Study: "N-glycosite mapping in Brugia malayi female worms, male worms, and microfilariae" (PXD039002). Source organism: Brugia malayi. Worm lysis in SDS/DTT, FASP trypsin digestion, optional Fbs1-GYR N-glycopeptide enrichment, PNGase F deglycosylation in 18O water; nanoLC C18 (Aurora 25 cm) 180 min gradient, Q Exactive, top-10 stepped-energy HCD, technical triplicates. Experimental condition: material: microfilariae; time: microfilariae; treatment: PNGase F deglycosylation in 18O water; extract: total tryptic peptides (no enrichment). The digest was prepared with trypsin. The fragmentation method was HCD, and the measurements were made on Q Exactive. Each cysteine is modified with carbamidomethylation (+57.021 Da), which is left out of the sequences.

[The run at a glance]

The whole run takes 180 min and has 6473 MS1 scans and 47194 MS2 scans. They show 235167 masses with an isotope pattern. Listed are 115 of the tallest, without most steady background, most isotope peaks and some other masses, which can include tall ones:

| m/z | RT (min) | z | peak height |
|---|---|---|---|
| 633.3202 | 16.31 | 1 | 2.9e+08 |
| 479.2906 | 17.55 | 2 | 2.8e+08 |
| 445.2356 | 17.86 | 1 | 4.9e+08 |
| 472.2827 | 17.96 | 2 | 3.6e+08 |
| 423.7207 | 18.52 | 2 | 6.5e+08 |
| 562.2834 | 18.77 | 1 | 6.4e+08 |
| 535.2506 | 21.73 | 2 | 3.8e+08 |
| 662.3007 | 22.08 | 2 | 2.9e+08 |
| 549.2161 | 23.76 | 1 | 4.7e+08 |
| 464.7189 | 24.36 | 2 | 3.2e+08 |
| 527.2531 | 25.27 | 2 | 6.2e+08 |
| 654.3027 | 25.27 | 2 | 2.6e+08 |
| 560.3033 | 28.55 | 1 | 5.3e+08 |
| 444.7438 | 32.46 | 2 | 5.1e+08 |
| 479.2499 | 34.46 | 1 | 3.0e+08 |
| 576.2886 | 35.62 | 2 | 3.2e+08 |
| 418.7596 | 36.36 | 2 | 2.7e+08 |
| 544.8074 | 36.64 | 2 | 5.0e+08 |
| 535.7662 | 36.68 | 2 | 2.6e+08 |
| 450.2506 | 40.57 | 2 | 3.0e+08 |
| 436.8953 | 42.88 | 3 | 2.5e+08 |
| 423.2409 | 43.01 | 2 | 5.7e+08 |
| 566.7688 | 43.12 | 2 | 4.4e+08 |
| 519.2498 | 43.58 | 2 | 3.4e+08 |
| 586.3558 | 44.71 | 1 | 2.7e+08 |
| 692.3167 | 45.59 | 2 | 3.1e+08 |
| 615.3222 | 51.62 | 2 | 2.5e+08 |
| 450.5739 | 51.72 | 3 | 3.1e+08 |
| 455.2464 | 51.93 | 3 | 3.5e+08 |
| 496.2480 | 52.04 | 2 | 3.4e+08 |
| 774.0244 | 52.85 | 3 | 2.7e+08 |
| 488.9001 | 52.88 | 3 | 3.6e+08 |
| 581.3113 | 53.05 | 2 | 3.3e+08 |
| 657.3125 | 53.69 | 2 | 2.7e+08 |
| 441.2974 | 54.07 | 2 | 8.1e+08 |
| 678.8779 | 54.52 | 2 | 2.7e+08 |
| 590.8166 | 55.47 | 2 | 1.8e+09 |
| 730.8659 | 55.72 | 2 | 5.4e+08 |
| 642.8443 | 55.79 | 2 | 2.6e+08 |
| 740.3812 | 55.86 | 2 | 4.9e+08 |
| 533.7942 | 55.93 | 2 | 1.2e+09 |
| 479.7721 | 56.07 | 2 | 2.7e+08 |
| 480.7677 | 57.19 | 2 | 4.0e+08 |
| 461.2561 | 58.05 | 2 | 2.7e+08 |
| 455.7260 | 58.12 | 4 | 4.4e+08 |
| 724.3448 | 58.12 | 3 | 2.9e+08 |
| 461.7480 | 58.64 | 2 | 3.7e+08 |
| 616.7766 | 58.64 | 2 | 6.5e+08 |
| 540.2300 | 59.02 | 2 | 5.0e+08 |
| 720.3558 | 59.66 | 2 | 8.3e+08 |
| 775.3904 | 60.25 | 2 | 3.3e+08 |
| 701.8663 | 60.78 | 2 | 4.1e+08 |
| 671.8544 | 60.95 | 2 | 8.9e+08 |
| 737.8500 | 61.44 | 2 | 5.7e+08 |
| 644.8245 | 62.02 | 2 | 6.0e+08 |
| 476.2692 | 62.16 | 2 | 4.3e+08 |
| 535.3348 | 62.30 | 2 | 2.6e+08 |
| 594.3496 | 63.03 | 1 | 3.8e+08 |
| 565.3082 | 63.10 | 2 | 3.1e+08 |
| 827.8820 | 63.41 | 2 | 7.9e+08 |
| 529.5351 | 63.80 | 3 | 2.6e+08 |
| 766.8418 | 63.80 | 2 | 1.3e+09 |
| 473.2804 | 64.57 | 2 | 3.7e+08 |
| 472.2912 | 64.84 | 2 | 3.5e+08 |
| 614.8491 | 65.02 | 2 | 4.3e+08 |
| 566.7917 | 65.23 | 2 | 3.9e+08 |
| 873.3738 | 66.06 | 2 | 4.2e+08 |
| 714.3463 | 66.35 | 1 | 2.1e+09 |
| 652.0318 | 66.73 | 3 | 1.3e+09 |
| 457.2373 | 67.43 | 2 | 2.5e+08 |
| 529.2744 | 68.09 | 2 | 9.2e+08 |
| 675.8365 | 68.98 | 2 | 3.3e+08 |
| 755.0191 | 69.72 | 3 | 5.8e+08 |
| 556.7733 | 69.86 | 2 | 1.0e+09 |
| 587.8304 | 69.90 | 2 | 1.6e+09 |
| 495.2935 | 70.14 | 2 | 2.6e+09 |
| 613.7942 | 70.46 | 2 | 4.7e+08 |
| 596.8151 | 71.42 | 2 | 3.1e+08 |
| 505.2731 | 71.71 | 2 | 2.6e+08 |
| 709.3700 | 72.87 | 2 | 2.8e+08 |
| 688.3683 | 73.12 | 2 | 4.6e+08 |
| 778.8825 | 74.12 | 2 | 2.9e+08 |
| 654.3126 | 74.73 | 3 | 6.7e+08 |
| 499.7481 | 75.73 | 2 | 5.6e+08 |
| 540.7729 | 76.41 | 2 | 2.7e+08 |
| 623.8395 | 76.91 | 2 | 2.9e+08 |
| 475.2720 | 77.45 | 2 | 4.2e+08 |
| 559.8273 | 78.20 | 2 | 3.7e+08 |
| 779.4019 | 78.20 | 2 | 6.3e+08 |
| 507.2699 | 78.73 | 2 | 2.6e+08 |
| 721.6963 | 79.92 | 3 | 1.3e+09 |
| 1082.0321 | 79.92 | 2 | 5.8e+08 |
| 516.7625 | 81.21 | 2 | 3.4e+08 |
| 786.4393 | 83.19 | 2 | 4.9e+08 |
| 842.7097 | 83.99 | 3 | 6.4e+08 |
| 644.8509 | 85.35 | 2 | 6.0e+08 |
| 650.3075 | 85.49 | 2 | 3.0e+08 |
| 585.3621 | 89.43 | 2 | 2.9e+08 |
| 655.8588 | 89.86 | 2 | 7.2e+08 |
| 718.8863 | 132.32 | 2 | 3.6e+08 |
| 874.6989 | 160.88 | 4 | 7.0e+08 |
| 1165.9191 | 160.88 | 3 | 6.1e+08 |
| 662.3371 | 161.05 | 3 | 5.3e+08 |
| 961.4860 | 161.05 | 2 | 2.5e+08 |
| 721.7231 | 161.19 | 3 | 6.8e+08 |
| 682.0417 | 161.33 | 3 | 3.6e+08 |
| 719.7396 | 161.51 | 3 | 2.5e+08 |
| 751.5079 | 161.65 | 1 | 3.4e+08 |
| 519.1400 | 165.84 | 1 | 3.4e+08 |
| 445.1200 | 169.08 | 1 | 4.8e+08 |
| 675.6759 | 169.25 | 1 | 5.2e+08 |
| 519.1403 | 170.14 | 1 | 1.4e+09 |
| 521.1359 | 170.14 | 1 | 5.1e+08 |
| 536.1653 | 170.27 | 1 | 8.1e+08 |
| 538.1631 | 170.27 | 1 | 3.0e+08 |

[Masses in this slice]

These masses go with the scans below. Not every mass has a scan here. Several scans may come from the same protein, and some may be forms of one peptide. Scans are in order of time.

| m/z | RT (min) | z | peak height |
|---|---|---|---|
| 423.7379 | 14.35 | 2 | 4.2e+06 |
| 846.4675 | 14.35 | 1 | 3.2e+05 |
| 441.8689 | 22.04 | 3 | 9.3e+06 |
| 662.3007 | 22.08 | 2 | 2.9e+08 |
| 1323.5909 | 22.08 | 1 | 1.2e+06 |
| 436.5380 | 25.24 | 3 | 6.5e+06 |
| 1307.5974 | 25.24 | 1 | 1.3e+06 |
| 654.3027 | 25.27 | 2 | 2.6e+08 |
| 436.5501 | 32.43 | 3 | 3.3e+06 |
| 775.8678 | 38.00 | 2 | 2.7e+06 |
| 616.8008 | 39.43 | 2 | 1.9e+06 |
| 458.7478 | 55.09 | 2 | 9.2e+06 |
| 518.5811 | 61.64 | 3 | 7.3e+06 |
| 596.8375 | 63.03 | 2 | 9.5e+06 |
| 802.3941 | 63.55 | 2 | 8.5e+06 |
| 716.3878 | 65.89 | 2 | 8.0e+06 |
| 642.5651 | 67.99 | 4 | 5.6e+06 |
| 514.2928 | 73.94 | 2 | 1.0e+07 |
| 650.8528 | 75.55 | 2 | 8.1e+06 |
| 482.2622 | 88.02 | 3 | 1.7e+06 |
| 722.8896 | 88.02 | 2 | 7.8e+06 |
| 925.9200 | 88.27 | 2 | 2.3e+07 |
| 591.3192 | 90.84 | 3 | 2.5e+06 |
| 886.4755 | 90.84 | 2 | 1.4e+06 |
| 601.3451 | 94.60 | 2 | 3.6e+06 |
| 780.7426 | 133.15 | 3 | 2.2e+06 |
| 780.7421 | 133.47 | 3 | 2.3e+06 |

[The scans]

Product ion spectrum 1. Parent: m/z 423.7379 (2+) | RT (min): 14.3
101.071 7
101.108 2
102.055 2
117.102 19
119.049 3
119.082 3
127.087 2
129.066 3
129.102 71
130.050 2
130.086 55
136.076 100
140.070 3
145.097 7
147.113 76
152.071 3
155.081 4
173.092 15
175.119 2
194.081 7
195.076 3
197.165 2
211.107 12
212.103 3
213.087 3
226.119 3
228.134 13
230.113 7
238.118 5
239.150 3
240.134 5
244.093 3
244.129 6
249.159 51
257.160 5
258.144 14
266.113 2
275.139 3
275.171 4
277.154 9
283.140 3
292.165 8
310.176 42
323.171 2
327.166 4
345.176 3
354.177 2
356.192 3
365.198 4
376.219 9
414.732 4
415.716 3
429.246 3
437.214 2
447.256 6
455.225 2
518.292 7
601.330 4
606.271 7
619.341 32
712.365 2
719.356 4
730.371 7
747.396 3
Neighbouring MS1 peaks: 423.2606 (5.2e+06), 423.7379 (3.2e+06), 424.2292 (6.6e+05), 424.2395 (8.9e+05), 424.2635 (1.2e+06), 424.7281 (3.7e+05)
Fragment assignments:
y1	147.113
y2	275.171
y3	376.219
y4	447.256
y5	518.292
y6	619.341
y6(2+)	310.176
y7	747.396
b2	228.134
y1-H2O	129.102
y1-NH3	130.086
y2-H2O	257.160
y2-NH3	258.144
y4-H2O	429.246
y6-H2O	601.330
y7-NH3	730.371
y7-H2O(2+)	365.198
b2-NH3	211.107
prec-H2O(2+)	414.732
internal TA-CO	145.097
internal TA-H2O	155.081
internal TA	173.092
internal QT-H2O	212.103
internal TAA-H2O	226.119
internal QT	230.113
internal TAA	244.129
internal TAAT	345.176
imm(Q)	101.071
imm(K)	101.108
Peptide candidates:
1. VQTAATQK: 99%
From: BMA-DID-2, isoform b (bma-did-2, A0A1P6BMA1)

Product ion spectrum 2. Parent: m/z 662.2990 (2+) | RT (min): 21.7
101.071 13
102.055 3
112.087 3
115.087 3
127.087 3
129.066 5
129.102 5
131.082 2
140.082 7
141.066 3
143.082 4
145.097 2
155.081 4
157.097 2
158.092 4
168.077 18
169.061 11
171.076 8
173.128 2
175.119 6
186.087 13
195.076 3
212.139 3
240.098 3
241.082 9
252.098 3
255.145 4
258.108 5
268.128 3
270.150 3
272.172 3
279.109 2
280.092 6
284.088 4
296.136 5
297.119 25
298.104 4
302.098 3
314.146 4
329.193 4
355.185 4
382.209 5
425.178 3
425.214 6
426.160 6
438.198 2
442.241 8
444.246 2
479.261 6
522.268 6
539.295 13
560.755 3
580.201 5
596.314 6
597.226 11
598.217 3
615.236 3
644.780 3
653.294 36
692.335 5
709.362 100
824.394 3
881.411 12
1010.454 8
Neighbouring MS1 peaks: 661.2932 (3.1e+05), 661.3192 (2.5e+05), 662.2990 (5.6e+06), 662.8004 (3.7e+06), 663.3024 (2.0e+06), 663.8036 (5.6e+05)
Fragment assignments:
y1	175.119
y2	272.172
y3	329.193
y4	442.241
y5	539.295
y6	596.314
y7	709.362
y7(2+)	355.185
y8	824.394
y9	881.411
y10	1010.454
b2	186.087
b3	314.146
b6	615.236
y2-NH3	255.145
y4-NH3	425.214
y5-NH3	522.268
y7-NH3	692.335
y11-H2O(2+)	560.755
b2-H2O	168.077
b2-NH3	169.061
b3-H2O	296.136
b3-NH3	297.119
b4-H2O	425.178
b4-NH3	426.160
b6-H2O	597.226
a1	101.071
a2	158.092
prec-H2O(2+)	653.294
internal GP-CO	127.087
internal P[+15.9949]G-CO	143.082
internal GP	155.081
internal P[+15.9949]G	171.076
internal QE-H2O	240.098
internal QE	258.108
internal P[+15.9949]GP	268.128
internal EGD-H2O	284.088
internal EGD	302.098
internal P[+15.9949]GPP[+15.9949]G	438.198
imm(E)	102.055
imm(R-NH3)	112.087
Peptide candidates:
1. QGQEGDP[+15.9949]GPP[+15.9949]GPR: 90%
From: Bm9359 (Bm9359, A0A0J9YC28)

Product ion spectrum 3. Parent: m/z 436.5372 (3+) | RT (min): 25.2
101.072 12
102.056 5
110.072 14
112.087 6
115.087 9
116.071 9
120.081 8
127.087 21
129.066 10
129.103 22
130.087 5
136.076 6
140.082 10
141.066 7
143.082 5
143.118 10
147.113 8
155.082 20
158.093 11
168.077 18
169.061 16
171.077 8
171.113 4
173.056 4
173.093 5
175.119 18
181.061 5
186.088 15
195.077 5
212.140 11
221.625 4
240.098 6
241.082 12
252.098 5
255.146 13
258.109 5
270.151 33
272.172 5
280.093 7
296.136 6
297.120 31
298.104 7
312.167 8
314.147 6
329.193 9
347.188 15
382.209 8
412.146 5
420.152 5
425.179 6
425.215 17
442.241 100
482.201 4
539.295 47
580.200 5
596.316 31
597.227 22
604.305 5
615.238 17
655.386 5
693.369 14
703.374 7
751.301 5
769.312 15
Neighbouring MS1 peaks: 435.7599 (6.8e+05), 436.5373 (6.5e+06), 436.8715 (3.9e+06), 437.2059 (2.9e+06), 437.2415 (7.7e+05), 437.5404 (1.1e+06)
Compared with scan 2, this peptide measures about 15.99 Da lighter. The peaks in common include scan 2's b3, b6, y1, y2, y3, y4, y5 and y6. Shifted by that mass, divided by the ion's charge: that scan's y7 to 693.369, y7(2+) to 347.188.
Fragment assignments:
y1	175.119
y2	272.172
y3	329.193
y4	442.241
y4(2+)	221.625
y5	539.295
y5(2+)	270.151
y6	596.316
y7	693.369
y7(2+)	347.188
b2	186.088
b3	314.147
b6	615.238
b8	769.312
y2-NH3	255.146
y3-NH3	312.167
y4-NH3	425.215
b2-H2O	168.077
b2-NH3	169.061
b3-H2O	296.136
b3-NH3	297.120
b4-H2O	425.179
b5-H2O	482.201
b6-H2O	597.227
b8-H2O	751.301
a1	101.072
a2	158.093
internal PG-CO	127.087
internal P[+15.9949]G-CO	143.082
internal PG	155.082
internal P[+15.9949]G	171.077
internal GD	173.056
internal QE-H2O	240.098
internal QE	258.109
imm(E)	102.056
imm(R-NH3)	112.087
Peptide candidates:
1. QGQEGDPGPP[+15.9949]GPR: 90%
From: Bm9359 (Bm9359, A0A0J9YC28)

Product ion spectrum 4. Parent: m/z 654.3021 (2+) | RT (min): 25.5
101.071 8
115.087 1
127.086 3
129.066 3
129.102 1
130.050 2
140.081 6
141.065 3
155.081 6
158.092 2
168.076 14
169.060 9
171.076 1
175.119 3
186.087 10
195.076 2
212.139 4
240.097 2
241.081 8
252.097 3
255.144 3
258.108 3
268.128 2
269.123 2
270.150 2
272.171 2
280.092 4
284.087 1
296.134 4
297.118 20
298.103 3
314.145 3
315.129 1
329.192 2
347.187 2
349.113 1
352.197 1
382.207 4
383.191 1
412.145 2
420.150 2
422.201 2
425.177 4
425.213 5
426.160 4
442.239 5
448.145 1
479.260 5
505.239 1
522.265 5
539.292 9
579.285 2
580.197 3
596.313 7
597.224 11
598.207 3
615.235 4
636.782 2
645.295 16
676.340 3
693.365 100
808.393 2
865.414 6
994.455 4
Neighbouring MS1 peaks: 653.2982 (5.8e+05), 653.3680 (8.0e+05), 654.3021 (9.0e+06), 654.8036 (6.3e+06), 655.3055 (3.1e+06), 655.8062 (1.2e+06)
The same neutral mass as scan 3, at another charge and at about the same time. The peaks in common include that scan's y1, y2, y3, y4, y5, y6, y7 and y7(2+).
Fragment assignments:
y1	175.119
y2	272.171
y3	329.192
y4	442.239
y5	539.292
y6	596.313
y7	693.365
y7(2+)	347.187
y8	808.393
y9	865.414
y10	994.455
b2	186.087
b3	314.145
b6	615.235
y2-NH3	255.144
y4-NH3	425.213
y5-NH3	522.265
y6-NH3	579.285
y7-NH3	676.340
b2-H2O	168.076
b2-NH3	169.060
b3-H2O	296.134
b3-NH3	297.118
b4-H2O	425.177
b4-NH3	426.160
b6-H2O	597.224
b6-NH3	598.207
a1	101.071
a2	158.092
prec-H2O(2+)	645.295
internal PG-CO	127.086
internal PG	155.081
internal P[+15.9949]G	171.076
internal QE-H2O	240.097
internal QE	258.108
internal GPP[+15.9949]	268.128
internal GQE	315.129
internal PGPP[+15.9949]G	422.201
Peptide candidates:
1. QGQEGDPGPP[+15.9949]GPR: 90%
From: Bm9359 (Bm9359, A0A0J9YC28)

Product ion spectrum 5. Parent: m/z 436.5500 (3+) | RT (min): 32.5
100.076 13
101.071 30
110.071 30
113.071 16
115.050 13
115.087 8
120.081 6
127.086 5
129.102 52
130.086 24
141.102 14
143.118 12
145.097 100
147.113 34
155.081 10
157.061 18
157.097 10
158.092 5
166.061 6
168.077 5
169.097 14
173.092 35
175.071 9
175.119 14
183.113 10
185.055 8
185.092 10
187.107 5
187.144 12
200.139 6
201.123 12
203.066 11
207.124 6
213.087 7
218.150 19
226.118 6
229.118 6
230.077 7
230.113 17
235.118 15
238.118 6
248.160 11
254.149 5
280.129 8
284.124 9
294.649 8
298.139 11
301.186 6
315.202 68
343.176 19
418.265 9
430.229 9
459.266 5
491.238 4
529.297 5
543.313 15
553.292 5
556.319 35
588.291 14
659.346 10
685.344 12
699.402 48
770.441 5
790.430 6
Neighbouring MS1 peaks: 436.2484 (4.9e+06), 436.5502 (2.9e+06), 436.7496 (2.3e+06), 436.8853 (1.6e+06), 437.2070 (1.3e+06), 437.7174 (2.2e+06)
Fragment assignments:
y1	175.119
y4	459.266
y5	556.319
y7	790.430
y10(2+)	553.292
b2	203.066
y1-NH3	158.092
y8-H2O(2+)	430.229
b2-H2O	185.055
a2	175.071
imm(Q)	101.071
imm(H)	110.071
Peptide candidates:
1. SDDLSPHPGVQR: 90%
From: Bm5116 (Bm1_29220, A0A0K0JHL4)

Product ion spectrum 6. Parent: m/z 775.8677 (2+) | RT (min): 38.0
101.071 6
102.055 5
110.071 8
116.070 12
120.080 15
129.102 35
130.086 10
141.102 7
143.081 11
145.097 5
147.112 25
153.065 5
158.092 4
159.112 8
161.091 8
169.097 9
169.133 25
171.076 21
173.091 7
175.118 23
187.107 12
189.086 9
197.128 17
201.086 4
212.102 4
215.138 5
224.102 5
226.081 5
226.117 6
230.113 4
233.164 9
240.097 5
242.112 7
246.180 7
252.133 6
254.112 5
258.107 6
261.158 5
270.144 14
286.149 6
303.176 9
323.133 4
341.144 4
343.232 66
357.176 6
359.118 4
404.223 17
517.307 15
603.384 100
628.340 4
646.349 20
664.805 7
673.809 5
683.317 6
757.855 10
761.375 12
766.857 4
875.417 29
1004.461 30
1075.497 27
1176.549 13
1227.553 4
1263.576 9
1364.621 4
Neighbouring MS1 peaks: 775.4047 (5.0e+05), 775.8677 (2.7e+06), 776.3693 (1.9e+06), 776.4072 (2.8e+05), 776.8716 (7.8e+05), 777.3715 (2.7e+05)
Fragment assignments:
y1	175.118
y2	303.176
y3	404.223
y4	517.307
y5	646.349
y6	761.375
y7	875.417
y8	1004.461
y9	1075.497
y10	1176.549
y11	1263.576
y12	1364.621
b2	187.107
y1-NH3	158.092
y2-NH3	286.149
y5-H2O	628.340
y12-H2O(2+)	673.809
b2-H2O	169.097
b3-H2O	270.144
b4-H2O	357.176
a2	159.112
prec-H2O(2+)	766.857
internal END	359.118
imm(Q)	101.071
imm(E)	102.055
Peptide candidates:
1. VSTSTAENDELTQR: 99%
From: BMA-DID-2, isoform b (bma-did-2, A0A1P6BMA1)

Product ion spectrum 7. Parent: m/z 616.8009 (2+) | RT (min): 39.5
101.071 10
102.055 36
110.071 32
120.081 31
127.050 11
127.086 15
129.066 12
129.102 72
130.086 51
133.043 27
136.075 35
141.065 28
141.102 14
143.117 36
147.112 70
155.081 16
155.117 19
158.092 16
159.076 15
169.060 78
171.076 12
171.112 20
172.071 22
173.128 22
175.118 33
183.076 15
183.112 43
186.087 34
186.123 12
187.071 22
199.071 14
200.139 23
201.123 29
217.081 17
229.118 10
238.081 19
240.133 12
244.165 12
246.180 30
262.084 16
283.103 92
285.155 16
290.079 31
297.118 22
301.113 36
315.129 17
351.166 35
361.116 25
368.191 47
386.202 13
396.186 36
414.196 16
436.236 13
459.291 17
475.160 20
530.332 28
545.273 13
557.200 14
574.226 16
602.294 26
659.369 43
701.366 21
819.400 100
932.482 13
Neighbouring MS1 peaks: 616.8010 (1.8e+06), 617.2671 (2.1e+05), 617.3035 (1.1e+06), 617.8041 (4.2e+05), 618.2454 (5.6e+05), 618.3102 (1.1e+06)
Fragment assignments:
y1	147.112
y2	246.180
y4	459.291
y5	530.332
y6	659.369
y7	819.400
y8	932.482
b2	187.071
b3	301.113
b4	414.196
b5	574.226
y1-H2O	129.102
y1-NH3	130.086
b2-H2O	169.060
b3-H2O	283.103
b4-H2O	396.186
b5-NH3	557.200
a1	102.055
a2	159.076
a4	386.202
internal AN-CO	158.092
internal GN	172.071
internal AN	186.087
internal CE-CO	262.084
internal GNI	285.155
internal CE	290.079
internal EAN-H2O	297.118
internal EAN	315.129
internal CEA	361.116
internal CEAN	475.160
imm(C(cam))	133.043
Peptide candidates:
1. EGNICEANVVK: 99%
From: Dihydrolipoamide acetyltransferase component of pyruvate dehydrogenase complex (bma-dbt-1, A0A158Q1K0)

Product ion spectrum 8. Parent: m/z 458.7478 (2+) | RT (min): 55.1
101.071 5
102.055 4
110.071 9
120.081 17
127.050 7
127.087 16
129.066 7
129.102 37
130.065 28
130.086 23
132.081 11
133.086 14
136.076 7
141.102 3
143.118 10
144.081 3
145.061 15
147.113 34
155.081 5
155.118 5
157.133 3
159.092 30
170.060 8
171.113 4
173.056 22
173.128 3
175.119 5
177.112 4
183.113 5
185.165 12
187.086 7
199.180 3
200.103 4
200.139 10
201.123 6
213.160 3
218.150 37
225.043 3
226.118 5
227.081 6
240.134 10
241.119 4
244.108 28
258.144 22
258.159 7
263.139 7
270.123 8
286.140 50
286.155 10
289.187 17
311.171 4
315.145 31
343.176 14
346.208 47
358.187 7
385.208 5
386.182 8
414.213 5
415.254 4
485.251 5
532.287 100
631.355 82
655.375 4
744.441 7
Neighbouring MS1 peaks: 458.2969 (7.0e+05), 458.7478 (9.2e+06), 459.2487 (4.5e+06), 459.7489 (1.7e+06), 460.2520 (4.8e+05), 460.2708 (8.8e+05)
Fragment assignments:
y1	147.113
y2	218.150
y3	289.187
y4	346.208
y5	532.287
y6	631.355
y7	744.441
b2	173.056
b3	286.140
b4	385.208
y1-H2O	129.102
y1-NH3	130.086
y2-H2O	200.139
y2-NH3	201.123
a2	145.061
a3	258.144
internal GA-CO	101.071
internal GA	129.066
internal GL-CO	143.118
internal GL	171.113
internal LV-CO	185.165
internal GAA	200.103
internal LV	213.160
internal WG	244.108
internal VW-CO	258.159
internal VW	286.155
internal WGA	315.145
internal VWG	343.176
internal WGAA	386.182
internal VWGA	414.213
imm(W)	159.092
Peptide candidates:
1. DGLVWGAAK: 99%
From: BMA-EEF-1B.2, isoform b (bma-eef-1b.1.1, A0A0H5S200)

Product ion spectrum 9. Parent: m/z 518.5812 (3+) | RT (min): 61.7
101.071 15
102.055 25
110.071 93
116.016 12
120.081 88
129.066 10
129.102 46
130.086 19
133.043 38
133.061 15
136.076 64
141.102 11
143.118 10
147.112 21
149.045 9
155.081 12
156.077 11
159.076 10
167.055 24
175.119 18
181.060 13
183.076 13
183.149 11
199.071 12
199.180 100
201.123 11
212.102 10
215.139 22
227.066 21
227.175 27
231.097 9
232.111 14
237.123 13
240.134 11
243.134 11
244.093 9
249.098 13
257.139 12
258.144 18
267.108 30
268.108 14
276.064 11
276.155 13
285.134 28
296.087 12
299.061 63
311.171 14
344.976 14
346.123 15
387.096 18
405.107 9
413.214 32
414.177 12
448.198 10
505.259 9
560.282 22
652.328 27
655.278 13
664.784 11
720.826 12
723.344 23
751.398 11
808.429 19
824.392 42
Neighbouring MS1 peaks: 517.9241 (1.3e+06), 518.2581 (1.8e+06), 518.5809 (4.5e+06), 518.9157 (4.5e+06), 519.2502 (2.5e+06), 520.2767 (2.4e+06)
Fragment assignments:
y1	147.112
y2	276.155
y3	413.214
y4	560.282
y5	723.344
y6	824.392
y11(2+)	720.826
b2	227.175
y1-H2O	129.102
y1-NH3	130.086
y2-H2O	258.144
y10-H2O(2+)	655.278
a2	199.180
internal VT	201.123
internal LE-CO	215.139
internal LE	243.134
internal HE-H2O	249.098
internal FH-CO	257.139
internal HE	267.108
internal DC	276.064
internal FH	285.134
internal EDC-H2O	387.096
internal EDC	405.107
internal FHE	414.177
internal YFH	448.198
imm(E)	102.055
imm(H)	110.071
imm(F)	120.081
imm(C(cam))	133.043
imm(Y)	136.076
Peptide candidates:
1. LLEDCVTYFHEK: 99%
From: Bm12994 (Bm12994, A0A0I9NC26)

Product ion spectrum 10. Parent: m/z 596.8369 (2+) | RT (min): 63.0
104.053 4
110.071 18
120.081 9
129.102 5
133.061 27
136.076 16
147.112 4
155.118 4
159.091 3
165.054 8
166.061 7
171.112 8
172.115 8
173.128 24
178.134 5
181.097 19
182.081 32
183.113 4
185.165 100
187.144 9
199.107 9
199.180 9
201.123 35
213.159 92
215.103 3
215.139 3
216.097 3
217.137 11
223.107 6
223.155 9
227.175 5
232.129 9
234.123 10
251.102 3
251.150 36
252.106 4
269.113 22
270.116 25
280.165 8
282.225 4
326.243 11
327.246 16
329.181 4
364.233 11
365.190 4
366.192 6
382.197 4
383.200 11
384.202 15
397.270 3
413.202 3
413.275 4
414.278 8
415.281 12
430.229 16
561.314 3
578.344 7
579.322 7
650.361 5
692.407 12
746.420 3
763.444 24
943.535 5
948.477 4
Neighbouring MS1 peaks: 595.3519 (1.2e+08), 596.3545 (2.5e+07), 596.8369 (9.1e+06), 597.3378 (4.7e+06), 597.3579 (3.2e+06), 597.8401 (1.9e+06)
Fragment assignments:
y1	133.061
y2	232.129
y4	430.229
b2	251.150
b3	364.233
b5	579.322
b6	692.407
b7	763.444
y2-NH3	215.103
y4-NH3	413.202
b5-H2O	561.314
b7-NH3	746.420
b9-H2O	943.535
a2	223.155
internal ITN	329.181
imm(H)	110.071
Peptide candidates:
1. LHITNLAPTVN: 99%
From: Bm5116 (Bm1_29220, A0A0K0JHL4)

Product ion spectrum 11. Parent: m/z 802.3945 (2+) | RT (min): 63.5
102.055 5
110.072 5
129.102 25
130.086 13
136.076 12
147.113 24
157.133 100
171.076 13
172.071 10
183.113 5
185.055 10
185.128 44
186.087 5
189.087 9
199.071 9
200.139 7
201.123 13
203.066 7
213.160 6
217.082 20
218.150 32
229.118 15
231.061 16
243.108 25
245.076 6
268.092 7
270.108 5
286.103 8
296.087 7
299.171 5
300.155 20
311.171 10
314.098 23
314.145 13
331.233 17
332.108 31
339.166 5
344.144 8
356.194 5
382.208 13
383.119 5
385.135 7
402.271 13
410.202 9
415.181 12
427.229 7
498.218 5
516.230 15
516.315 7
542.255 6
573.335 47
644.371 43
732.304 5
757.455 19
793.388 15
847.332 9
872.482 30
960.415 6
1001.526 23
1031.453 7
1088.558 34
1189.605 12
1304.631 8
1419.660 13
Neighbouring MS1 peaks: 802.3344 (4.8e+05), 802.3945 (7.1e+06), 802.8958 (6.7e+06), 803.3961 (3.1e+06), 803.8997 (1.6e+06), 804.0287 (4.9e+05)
Fragment assignments:
y1	147.113
y2	218.150
y3	331.233
y4	402.271
y5	516.315
y6	573.335
y7	644.371
y8	757.455
y9	872.482
y10	1001.526
y11	1088.558
y12	1189.605
y13	1304.631
y14	1419.660
b2	185.128
b3	300.155
b4	415.181
b5	516.230
b7	732.304
b8	847.332
b9	960.415
b10	1031.453
y1-H2O	129.102
y1-NH3	130.086
y2-H2O	200.139
y2-NH3	201.123
b5-H2O	498.218
a2	157.133
prec-H2O(2+)	793.388
internal TS-H2O	171.076
internal GN	172.071
internal NA	186.087
internal TS	189.087
internal DT-H2O	199.071
internal DD-CO	203.066
internal DT	217.082
internal LD	229.118
internal DD	231.061
internal AGN	243.108
internal ED	245.076
internal NAL	299.171
internal DDT-H2O	314.098
internal AGNA	314.145
internal DDT	332.108
internal LDD	344.144
internal LAGN	356.194
imm(E)	102.055
Peptide candidates:
1. ALDDTSEDLAGNALAK: 99%
From: BMA-EEF-1B.2, isoform b (bma-eef-1b.1.1, A0A0H5S200)

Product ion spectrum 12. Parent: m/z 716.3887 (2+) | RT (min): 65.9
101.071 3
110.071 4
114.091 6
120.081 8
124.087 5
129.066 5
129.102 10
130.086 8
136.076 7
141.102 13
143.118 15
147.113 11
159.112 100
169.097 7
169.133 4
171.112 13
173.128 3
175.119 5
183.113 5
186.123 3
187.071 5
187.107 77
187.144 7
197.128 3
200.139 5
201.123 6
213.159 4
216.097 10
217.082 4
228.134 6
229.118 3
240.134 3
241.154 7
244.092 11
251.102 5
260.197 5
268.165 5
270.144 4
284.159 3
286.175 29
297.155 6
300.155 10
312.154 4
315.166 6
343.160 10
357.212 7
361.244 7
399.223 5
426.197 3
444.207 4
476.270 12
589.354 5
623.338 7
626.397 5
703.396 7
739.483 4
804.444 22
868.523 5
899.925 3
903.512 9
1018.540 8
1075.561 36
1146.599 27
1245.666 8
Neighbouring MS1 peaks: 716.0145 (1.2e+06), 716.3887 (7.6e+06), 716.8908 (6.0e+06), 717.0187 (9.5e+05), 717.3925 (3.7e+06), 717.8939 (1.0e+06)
Fragment assignments:
y1	147.113
y2	260.197
y3	361.244
y4	476.270
y5	589.354
y6	703.396
y7	804.444
y8	903.512
y9	1018.540
y10	1075.561
y11	1146.599
y12	1245.666
y12(2+)	623.338
b2	187.107
b3	286.175
b4	357.212
y1-H2O	129.102
y1-NH3	130.086
b2-H2O	169.097
b3-H2O	268.165
a2	159.112
internal AG-CO	101.071
internal AG	129.066
internal VA-CO	143.118
internal VA	171.112
internal VT-CO	173.128
internal VT-H2O	183.113
internal NI-CO	200.139
internal VT	201.123
internal TN	216.097
internal DT	217.082
internal NI	228.134
internal ID	229.118
internal AGD	244.092
internal VTN-H2O	297.155
internal VTN	315.166
internal NID	343.160
internal TNID	444.207
Peptide candidates:
1. SVVAGDVTNIDTLK: 99%
From: Bm12994 (Bm12994, A0A0I9NC26)

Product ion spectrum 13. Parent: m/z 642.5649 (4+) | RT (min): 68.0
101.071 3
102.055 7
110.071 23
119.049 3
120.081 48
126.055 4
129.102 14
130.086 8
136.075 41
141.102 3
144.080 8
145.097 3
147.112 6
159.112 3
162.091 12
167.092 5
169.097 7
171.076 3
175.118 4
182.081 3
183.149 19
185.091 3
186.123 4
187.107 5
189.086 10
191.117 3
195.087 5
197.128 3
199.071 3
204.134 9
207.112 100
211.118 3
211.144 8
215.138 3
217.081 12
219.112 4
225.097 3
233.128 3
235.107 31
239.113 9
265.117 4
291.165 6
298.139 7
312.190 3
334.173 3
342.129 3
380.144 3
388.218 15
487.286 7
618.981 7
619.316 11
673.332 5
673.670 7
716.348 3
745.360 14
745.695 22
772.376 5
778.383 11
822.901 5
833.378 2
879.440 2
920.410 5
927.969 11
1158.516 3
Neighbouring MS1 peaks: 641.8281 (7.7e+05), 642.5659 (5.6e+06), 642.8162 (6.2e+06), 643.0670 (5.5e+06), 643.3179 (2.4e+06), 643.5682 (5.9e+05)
Fragment assignments:
y1	147.112
y2	204.134
y3	291.165
y4	388.218
y5	487.286
y14(2+)	772.376
y15(2+)	822.901
y16(2+)	879.440
y17(2+)	927.969
y17(3+)	618.981
y18(3+)	673.332
y19(3+)	716.348
y20(3+)	745.360
y21(3+)	778.383
b2	235.107
b3	334.173
y1-H2O	129.102
y1-NH3	130.086
y2-H2O	186.123
y2-NH3	187.107
a2	207.112
internal PI-CO	183.149
internal PS	185.091
internal SE-CO	189.086
internal VP	197.128
internal SE-H2O	199.071
internal TH-CO	211.118
internal PI	211.144
internal IT	215.138
internal SE	217.081
internal HS	225.097
internal TH	239.113
internal PIT	312.190
internal PED	342.129
internal SEY	380.144
imm(E)	102.055
imm(H)	110.071
imm(F)	120.081
imm(Y)	136.075
y17(3+) isotope	619.316
y18(3+) isotope	673.670
y20(3+) isotope	745.695
Peptide candidates:
1. SFVSEYPITHSSFTRPEDVPSGK: 99%
From: Bm5116 (Bm1_29220, A0A0K0JHL4)

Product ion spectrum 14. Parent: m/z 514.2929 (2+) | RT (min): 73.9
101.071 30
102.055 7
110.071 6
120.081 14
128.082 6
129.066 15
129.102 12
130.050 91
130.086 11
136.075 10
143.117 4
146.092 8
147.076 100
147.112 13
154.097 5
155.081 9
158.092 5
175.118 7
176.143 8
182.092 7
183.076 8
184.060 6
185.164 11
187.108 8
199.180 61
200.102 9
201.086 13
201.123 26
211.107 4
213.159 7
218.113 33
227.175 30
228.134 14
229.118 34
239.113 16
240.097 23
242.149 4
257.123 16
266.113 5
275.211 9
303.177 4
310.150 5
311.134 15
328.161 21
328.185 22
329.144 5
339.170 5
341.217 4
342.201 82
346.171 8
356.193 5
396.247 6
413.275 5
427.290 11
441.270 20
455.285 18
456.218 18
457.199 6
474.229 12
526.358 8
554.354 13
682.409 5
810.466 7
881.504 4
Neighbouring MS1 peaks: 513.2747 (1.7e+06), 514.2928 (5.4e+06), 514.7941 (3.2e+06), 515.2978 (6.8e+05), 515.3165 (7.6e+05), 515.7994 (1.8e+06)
Fragment assignments: no ion series assigned
Peptide candidates: none found

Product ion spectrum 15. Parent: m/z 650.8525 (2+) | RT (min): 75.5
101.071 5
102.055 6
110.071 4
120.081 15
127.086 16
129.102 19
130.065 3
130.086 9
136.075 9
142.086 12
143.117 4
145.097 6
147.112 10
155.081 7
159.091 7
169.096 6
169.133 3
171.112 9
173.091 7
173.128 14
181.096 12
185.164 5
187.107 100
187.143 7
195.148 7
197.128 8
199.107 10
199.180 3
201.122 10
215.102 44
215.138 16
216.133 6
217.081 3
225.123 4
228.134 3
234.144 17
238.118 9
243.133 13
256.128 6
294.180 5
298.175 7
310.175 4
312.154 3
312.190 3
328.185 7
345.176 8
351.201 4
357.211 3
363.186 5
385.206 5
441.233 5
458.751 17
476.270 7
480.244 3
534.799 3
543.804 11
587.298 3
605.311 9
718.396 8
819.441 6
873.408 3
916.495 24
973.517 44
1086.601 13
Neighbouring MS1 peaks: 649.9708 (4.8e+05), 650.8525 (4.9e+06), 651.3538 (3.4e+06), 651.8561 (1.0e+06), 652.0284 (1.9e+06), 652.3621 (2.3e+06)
Fragment assignments:
y1	147.112
y2	234.144
y3	363.186
y4	476.270
y5	605.311
y6	718.396
y7	819.441
y8	916.495
y8(2+)	458.751
y9	973.517
y10	1086.601
y10(2+)	543.804
b2	215.102
b3	328.185
b4	385.206
y1-H2O	129.102
y1-NH3	130.086
y2-H2O	216.133
y3-H2O	345.176
y5-H2O	587.298
y10-H2O(2+)	534.799
b3-H2O	310.175
a2	187.107
a4	357.211
internal GP-CO	127.086
internal LG-CO	143.117
internal GP	155.081
internal LG	171.112
internal PT-H2O	181.096
internal TL-CO	187.143
internal TL-H2O	197.128
internal PT	199.107
internal TL	215.138
internal ES	217.081
internal LE-H2O	225.123
internal GPT-H2O	238.118
internal LE	243.133
internal GPT	256.128
internal PTL-H2O	294.180
internal PTL	312.190
internal PTLE	441.233
imm(E)	102.055
Peptide candidates:
1. DVLGPTLELESK: 99%
From: Bm12994 (Bm12994, A0A0I9NC26)

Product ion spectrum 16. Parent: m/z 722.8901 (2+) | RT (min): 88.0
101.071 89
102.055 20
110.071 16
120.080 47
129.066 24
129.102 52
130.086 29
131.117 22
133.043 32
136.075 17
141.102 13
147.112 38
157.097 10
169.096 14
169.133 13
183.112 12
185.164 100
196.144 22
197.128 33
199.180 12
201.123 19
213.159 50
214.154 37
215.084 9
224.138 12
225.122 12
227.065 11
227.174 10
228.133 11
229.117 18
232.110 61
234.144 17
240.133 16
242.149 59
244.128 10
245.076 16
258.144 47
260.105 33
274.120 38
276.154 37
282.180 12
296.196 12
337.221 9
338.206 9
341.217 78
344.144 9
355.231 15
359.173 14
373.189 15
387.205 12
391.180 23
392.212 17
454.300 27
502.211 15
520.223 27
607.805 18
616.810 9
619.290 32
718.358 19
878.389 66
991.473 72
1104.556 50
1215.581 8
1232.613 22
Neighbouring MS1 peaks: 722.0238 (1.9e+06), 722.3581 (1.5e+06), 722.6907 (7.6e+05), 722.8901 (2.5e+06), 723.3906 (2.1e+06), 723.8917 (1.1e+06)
Fragment assignments:
y1	147.112
y2	276.154
y3	391.180
y4	520.223
y5	619.290
y6	718.358
y7	878.389
y8	991.473
y9	1104.556
y10	1232.613
y10(2+)	616.810
b2	213.159
b3	341.217
b4	454.300
y1-H2O	129.102
y1-NH3	130.086
y2-H2O	258.144
y4-H2O	502.211
y10-NH3	1215.581
y10-H2O(2+)	607.805
a2	185.164
internal II-CO	199.180
internal VE-CO	201.123
internal LQ-CO	214.154
internal ED-H2O	227.065
internal II	227.174
internal VE	229.117
internal CV-CO	232.110
internal LQ	242.149
internal ED	245.076
internal CV	260.105
internal IC	274.120
internal VED	344.144
internal LQI	355.231
internal CVV	359.173
internal ICV	373.189
internal IIC	387.205
imm(Q)	101.071
imm(E)	102.055
imm(C(cam))	133.043
Peptide candidates:
1. VLQIICVVEDEK: 99%
From: BMA-EEF-1B.2, isoform b (bma-eef-1b.1.1, A0A0H5S200)

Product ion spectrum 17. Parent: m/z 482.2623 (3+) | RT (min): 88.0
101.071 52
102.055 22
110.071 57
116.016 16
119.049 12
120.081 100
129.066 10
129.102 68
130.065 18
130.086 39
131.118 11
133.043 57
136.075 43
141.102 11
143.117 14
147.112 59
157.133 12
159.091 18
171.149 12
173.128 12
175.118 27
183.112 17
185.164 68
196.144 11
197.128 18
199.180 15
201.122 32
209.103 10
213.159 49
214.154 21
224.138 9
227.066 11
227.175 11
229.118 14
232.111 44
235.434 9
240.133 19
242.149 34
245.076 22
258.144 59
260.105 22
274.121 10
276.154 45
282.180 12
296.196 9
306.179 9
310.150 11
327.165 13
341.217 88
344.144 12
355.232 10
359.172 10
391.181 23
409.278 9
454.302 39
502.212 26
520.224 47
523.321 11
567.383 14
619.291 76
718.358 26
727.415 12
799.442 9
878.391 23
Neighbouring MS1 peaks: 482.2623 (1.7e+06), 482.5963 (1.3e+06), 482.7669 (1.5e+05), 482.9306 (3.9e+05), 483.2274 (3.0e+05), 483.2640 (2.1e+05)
Same neutral mass as scan 16, in a different charge state and at about the same time. Shared peaks include scan 16's b4, y1, y2, y3, y4, y5, y6 and y7.
Fragment assignments:
y1	147.112
y2	276.154
y3	391.181
y4	520.224
y5	619.291
y5(2+)	310.150
y6	718.358
y7	878.391
b2	213.159
b3	341.217
b4	454.302
b5	567.383
b6	727.415
y1-H2O	129.102
y1-NH3	130.086
y2-H2O	258.144
y4-H2O	502.212
a2	185.164
internal II-CO	199.180
internal VE-CO	201.122
internal LQ-CO	214.154
internal ED-H2O	227.066
internal II	227.175
internal VE	229.118
internal CV-CO	232.111
internal LQ	242.149
internal ED	245.076
internal CV	260.105
internal IC	274.121
internal VED	344.144
internal LQI	355.232
internal CVV	359.172
imm(Q)	101.071
imm(E)	102.055
imm(C(cam))	133.043
Peptide candidates:
1. VLQIICVVEDEK: 99%
From: BMA-EEF-1B.2, isoform b (bma-eef-1b.1.1, A0A0H5S200)

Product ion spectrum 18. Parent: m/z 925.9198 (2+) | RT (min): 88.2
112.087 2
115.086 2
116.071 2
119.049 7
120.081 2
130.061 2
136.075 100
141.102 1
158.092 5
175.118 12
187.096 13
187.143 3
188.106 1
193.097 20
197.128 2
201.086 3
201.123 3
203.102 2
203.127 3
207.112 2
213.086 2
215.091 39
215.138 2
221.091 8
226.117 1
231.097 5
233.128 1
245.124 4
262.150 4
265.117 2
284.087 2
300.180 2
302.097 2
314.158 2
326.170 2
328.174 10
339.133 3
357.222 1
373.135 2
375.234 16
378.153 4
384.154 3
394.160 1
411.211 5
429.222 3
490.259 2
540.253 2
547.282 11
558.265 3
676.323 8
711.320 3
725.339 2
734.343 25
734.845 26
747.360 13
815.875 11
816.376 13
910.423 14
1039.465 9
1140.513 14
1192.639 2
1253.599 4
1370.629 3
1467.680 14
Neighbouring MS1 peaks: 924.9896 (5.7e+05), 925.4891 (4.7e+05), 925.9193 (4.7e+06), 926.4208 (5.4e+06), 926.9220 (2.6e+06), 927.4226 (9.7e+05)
Fragment assignments: no ion series assigned
Peptide candidates: no reliable match

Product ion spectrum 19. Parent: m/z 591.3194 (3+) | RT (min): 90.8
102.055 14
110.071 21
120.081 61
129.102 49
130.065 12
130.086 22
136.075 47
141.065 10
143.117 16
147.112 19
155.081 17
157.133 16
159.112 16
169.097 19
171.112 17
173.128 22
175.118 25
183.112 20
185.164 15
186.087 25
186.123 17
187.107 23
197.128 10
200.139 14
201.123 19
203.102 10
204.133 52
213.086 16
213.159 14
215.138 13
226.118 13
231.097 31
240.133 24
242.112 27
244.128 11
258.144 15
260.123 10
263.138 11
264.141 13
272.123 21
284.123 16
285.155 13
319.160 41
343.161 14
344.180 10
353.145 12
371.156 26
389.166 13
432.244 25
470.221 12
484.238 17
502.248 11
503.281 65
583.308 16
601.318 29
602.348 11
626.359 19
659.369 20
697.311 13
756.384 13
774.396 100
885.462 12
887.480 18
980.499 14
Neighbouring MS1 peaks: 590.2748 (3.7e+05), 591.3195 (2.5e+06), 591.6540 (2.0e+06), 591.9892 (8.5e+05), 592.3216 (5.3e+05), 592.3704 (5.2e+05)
Fragment assignments:
y1	147.112
y2	204.133
y3	319.160
y4	432.244
y5	503.281
y6	602.348
y7	659.369
y8	774.396
y9	887.480
b2	187.107
b3	258.144
b6	601.318
b9	885.462
y1-H2O	129.102
y1-NH3	130.086
y2-H2O	186.123
y8-H2O	756.384
b2-H2O	169.097
b3-H2O	240.133
b5-H2O	470.221
b6-H2O	583.308
a2	159.112
internal VA-CO	143.117
internal VA	171.112
internal IV-CO	185.164
internal AN	186.087
internal TE-CO	203.102
internal TE-H2O	213.086
internal IV	213.159
internal TE	231.097
internal SAT-H2O	242.112
internal SAT	260.123
internal N[+0.9840]GV	272.123
internal VAN	285.155
internal NLN[+0.9840]	343.161
internal TEI	344.180
internal SATE	389.166
imm(E)	102.055
Peptide candidates:
1. VSATEIVANLN[+0.9840]GVALDGK: 99%
From: Bm5116 (Bm1_29220, A0A0K0JHL4)

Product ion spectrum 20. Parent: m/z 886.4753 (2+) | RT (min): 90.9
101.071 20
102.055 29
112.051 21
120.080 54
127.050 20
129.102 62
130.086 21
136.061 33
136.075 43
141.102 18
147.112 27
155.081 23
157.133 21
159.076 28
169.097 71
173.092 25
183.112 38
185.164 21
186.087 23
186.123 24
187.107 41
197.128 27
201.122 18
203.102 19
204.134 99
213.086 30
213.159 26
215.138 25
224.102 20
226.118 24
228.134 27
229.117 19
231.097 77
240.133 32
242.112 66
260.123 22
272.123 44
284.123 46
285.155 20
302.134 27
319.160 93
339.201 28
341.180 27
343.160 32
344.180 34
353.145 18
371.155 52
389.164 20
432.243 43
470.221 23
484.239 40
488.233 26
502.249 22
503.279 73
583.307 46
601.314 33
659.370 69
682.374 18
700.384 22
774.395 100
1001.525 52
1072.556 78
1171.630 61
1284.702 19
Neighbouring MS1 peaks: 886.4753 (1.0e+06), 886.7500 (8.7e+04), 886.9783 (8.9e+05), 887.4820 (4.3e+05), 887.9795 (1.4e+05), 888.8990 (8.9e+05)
The same neutral mass as scan 19, in a different charge state and at about the same time. Shared peaks include that scan's b6, y1, y2, y3, y4, y5, y7 and y8.
Fragment assignments:
y1	147.112
y2	204.134
y3	319.160
y4	432.243
y5	503.279
y7	659.370
y8	774.395
y10	1001.525
y11	1072.556
y12	1171.630
y13	1284.702
b2	187.107
b5	488.233
b6	601.314
b7	700.384
y1-H2O	129.102
y1-NH3	130.086
y2-H2O	186.123
y3-NH3	302.134
b2-H2O	169.097
b3-H2O	240.133
b4-H2O	341.180
b5-H2O	470.221
b6-H2O	583.307
b7-H2O	682.374
internal AT-H2O	155.081
internal SA	159.076
internal AT	173.092
internal IV-CO	185.164
internal AN	186.087
internal LN[+0.9840]-CO	201.122
internal TE-CO	203.102
internal TE-H2O	213.086
internal IV	213.159
internal NL	228.134
internal LN[+0.9840]	229.117
internal TE	231.097
internal SAT-H2O	242.112
internal SAT	260.123
internal N[+0.9840]GV	272.123
internal VAN	285.155
internal NLN[+0.9840]	343.160
internal TEI	344.180
internal SATE	389.164
imm(E)	102.055
Peptide candidates:
1. VSATEIVANLN[+0.9840]GVALDGK: 99%
From: Bm5116 (Bm1_29220, A0A0K0JHL4)

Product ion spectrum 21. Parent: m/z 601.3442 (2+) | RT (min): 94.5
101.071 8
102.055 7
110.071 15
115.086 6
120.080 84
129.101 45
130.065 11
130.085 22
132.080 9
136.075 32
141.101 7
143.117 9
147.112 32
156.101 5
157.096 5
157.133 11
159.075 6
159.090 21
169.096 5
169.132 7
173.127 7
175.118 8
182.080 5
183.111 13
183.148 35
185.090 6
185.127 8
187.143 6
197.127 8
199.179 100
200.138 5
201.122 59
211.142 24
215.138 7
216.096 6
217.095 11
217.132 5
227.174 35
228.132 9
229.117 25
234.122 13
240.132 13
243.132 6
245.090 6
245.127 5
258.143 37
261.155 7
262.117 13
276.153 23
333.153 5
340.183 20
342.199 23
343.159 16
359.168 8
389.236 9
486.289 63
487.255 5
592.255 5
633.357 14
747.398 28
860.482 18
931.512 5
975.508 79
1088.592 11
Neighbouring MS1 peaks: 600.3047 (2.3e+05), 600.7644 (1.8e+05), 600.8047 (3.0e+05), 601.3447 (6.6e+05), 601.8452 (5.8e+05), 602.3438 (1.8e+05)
Fragment assignments:
y1	147.112
y2	276.153
y3	389.236
y4	486.289
y5	633.357
y6	747.398
y7	860.482
y8	975.508
y9	1088.592
b2	227.174
b3	342.199
y1-H2O	129.101
y1-NH3	130.085
y2-H2O	258.143
a2	199.179
internal PL-CO	183.148
internal IN-CO	200.138
internal LD-CO	201.122
internal PL	211.142
internal LE-CO	215.138
internal FP-CO	217.132
internal IN	228.132
internal LD	229.117
internal NF-CO	234.122
internal LE	243.132
internal FP	245.127
internal NF	262.117
internal PLE	340.183
internal DIN	343.159
internal NFP	359.168
imm(E)	102.055
imm(F)	120.080
Peptide candidates:
1. LLDINFPLEK: 99%
From: Bm12994 (Bm12994, A0A0I9NC26)

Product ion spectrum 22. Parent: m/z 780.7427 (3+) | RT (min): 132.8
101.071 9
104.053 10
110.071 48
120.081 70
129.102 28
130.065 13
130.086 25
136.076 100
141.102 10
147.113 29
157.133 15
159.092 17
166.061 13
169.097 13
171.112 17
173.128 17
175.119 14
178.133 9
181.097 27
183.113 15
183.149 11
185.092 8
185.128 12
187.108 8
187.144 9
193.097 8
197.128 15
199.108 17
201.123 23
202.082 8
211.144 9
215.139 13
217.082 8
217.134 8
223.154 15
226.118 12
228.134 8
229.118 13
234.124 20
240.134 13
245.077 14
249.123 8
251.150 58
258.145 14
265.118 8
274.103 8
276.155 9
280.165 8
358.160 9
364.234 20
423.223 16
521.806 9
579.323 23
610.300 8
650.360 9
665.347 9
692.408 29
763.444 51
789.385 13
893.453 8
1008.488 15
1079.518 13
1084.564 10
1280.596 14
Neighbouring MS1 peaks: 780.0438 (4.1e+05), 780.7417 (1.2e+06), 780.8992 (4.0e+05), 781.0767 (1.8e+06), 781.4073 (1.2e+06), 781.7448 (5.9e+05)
Compared with scan 10, this peptide measures about 1147.55 Da heavier. The peaks in common include that scan's b2, b3, b5, b6 and b7. Moved by the same mass: that scan's y1 to 1280.596 (y11 here).
Fragment assignments:
y1	147.113
y2	276.155
y3	423.223
y5	665.347
y7	893.453
y8	1008.488
y9	1079.518
y11	1280.596
y14(2+)	789.385
b2	251.150
b3	364.234
b5	579.323
b6	692.408
b7	763.444
y1-H2O	129.102
y1-NH3	130.086
y2-H2O	258.145
b10-H2O(2+)	521.806
a2	223.154
internal AP-CO	141.102
internal LA-CO	157.133
internal AP	169.097
internal PT-CO	171.112
internal TV-CO	173.128
internal PT-H2O	181.097
internal TV-H2O	183.113
internal LA	185.128
internal IT-CO	187.144
internal IT-H2O	197.128
internal PT	199.108
internal TV	201.123
internal NS	202.082
internal IT	215.139
internal DE-CO	217.082
internal NL	228.134
internal DL	229.118
internal DE	245.077
internal SAD	274.103
internal LDE	358.160
imm(H)	110.071
imm(F)	120.081
Peptide candidates:
1. LHITNLAPTVNSADLDELFEK: 99%
From: Bm5116 (Bm1_29220, A0A0K0JHL4)

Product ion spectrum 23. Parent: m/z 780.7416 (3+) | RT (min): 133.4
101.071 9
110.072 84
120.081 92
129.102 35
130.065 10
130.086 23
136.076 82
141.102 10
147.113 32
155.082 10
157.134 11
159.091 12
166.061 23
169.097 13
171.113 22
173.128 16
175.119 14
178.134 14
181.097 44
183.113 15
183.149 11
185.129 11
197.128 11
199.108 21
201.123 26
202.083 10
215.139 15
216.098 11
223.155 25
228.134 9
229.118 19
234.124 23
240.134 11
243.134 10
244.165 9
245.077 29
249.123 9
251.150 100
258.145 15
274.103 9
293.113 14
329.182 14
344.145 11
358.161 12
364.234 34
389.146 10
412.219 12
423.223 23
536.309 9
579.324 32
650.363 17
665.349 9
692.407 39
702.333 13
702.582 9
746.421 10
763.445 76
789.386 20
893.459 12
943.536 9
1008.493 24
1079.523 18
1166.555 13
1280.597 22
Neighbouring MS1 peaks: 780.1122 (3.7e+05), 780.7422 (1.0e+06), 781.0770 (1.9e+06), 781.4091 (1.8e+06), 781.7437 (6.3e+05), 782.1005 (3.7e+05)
Same precursor as scan 22. Shared peaks include that scan's y1, y3, y5, y7, y8, y9, y11 and y14(2+).
Fragment assignments:
y1	147.113
y3	423.223
y4	536.309
y5	665.349
y7	893.459
y8	1008.493
y9	1079.523
y10	1166.555
y11	1280.597
y14(2+)	789.386
b2	251.150
b3	364.234
b5	579.324
b6	692.407
b7	763.445
y1-H2O	129.102
y1-NH3	130.086
y2-H2O	258.145
b7-NH3	746.421
b9-H2O	943.536
a2	223.155
internal AP-CO	141.102
internal LA-CO	157.134
internal AP	169.097
internal PT-CO	171.113
internal TV-CO	173.128
internal PT-H2O	181.097
internal TV-H2O	183.113
internal LA	185.129
internal IT-H2O	197.128
internal PT	199.108
internal TV	201.123
internal NS	202.083
internal IT	215.139
internal TN	216.098
internal NL	228.134
internal DL	229.118
internal EL	243.134
internal DE	245.077
internal SAD	274.103
internal ITN	329.182
internal DLD	344.145
internal LDE	358.161
internal PTVN	412.219
imm(H)	110.072
imm(F)	120.081
Peptide candidates:
1. LHITNLAPTVNSADLDELFEK: 99%
From: Bm5116 (Bm1_29220, A0A0K0JHL4)

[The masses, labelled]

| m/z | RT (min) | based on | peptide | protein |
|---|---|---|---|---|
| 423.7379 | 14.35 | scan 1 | VQTAATQK | bma-did-2 |
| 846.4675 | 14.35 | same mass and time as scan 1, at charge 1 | VQTAATQK | bma-did-2 |
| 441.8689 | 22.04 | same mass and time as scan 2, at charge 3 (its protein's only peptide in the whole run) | QGQEGDP[+15.9949]GPP[+15.9949]GPR | Bm9359 (A0A0J9YC28) (rests on one peptide) |
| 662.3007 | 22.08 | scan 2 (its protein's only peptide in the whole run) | QGQEGDP[+15.9949]GPP[+15.9949]GPR | Bm9359 (A0A0J9YC28) (rests on one peptide) |
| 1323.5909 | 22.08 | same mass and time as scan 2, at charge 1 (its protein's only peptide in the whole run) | QGQEGDP[+15.9949]GPP[+15.9949]GPR | Bm9359 (A0A0J9YC28) (rests on one peptide) |
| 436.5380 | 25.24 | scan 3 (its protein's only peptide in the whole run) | QGQEGDPGPP[+15.9949]GPR | Bm9359 (A0A0J9YC28) (rests on one peptide) |
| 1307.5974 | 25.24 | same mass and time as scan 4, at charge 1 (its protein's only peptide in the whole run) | QGQEGDPGPP[+15.9949]GPR | Bm9359 (A0A0J9YC28) (rests on one peptide) |
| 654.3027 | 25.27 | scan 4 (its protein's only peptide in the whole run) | QGQEGDPGPP[+15.9949]GPR | Bm9359 (A0A0J9YC28) (rests on one peptide) |
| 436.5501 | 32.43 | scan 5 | SDDLSPHPGVQR | Bm5116 (A0A0K0JHL4) |
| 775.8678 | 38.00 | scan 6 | VSTSTAENDELTQR | bma-did-2 |
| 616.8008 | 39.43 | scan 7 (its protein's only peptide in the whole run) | EGNICEANVVK | bma-dbt-1 (rests on one peptide) |
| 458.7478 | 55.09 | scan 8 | DGLVWGAAK | bma-eef-1b.1.1 |
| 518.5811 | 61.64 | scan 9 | LLEDCVTYFHEK | Bm12994 (A0A0I9NC26) |
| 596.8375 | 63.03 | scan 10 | LHITNLAPTVN | Bm5116 (A0A0K0JHL4) |
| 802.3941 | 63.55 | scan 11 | ALDDTSEDLAGNALAK | bma-eef-1b.1.1 |
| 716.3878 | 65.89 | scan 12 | SVVAGDVTNIDTLK | Bm12994 (A0A0I9NC26) |
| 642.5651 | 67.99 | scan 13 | SFVSEYPITHSSFTRPEDVPSGK | Bm5116 (A0A0K0JHL4) |
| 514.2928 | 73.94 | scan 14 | no label | - |
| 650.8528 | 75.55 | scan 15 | DVLGPTLELESK | Bm12994 (A0A0I9NC26) |
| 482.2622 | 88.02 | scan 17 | VLQIICVVEDEK | bma-eef-1b.1.1 |
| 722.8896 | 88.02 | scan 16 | VLQIICVVEDEK | bma-eef-1b.1.1 |
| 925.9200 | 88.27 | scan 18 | no label | - |
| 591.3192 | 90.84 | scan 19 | VSATEIVANLN[+0.9840]GVALDGK | Bm5116 (A0A0K0JHL4) |
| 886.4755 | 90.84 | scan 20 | VSATEIVANLN[+0.9840]GVALDGK | Bm5116 (A0A0K0JHL4) |
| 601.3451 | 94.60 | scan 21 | LLDINFPLEK | Bm12994 (A0A0I9NC26) |
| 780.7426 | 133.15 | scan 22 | LHITNLAPTVNSADLDELFEK | Bm5116 (A0A0K0JHL4) |
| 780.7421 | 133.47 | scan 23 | LHITNLAPTVNSADLDELFEK | Bm5116 (A0A0K0JHL4) |

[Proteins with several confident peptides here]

- Scans 1 and 6: 2 peptides of BMA-DID-2, isoform b (bma-did-2, A0A1P6BMA1). These scans cover residues 78-85 and 177-190 of its 197 residues.
- Scans 5, 10, 13, 19, 20, 22 and 23: 5 peptides of Bm5116 (Bm1_29220, A0A0K0JHL4). These scans cover residues 37-59, 73-84, 99-119 and 146-163 of its 252 residues.
- Scans 8, 11, 16 and 17: 3 peptides of BMA-EEF-1B.2, isoform b (bma-eef-1b.1.1, A0A0H5S200). These scans cover residues 95-110, 238-246 and 256-267 of its 296 residues.
- Scans 9, 12, 15 and 21: 4 peptides of Bm12994 (Bm12994, A0A0I9NC26). These scans cover residues 374-385, 630-643, 669-678 and 702-713 of its 719 residues.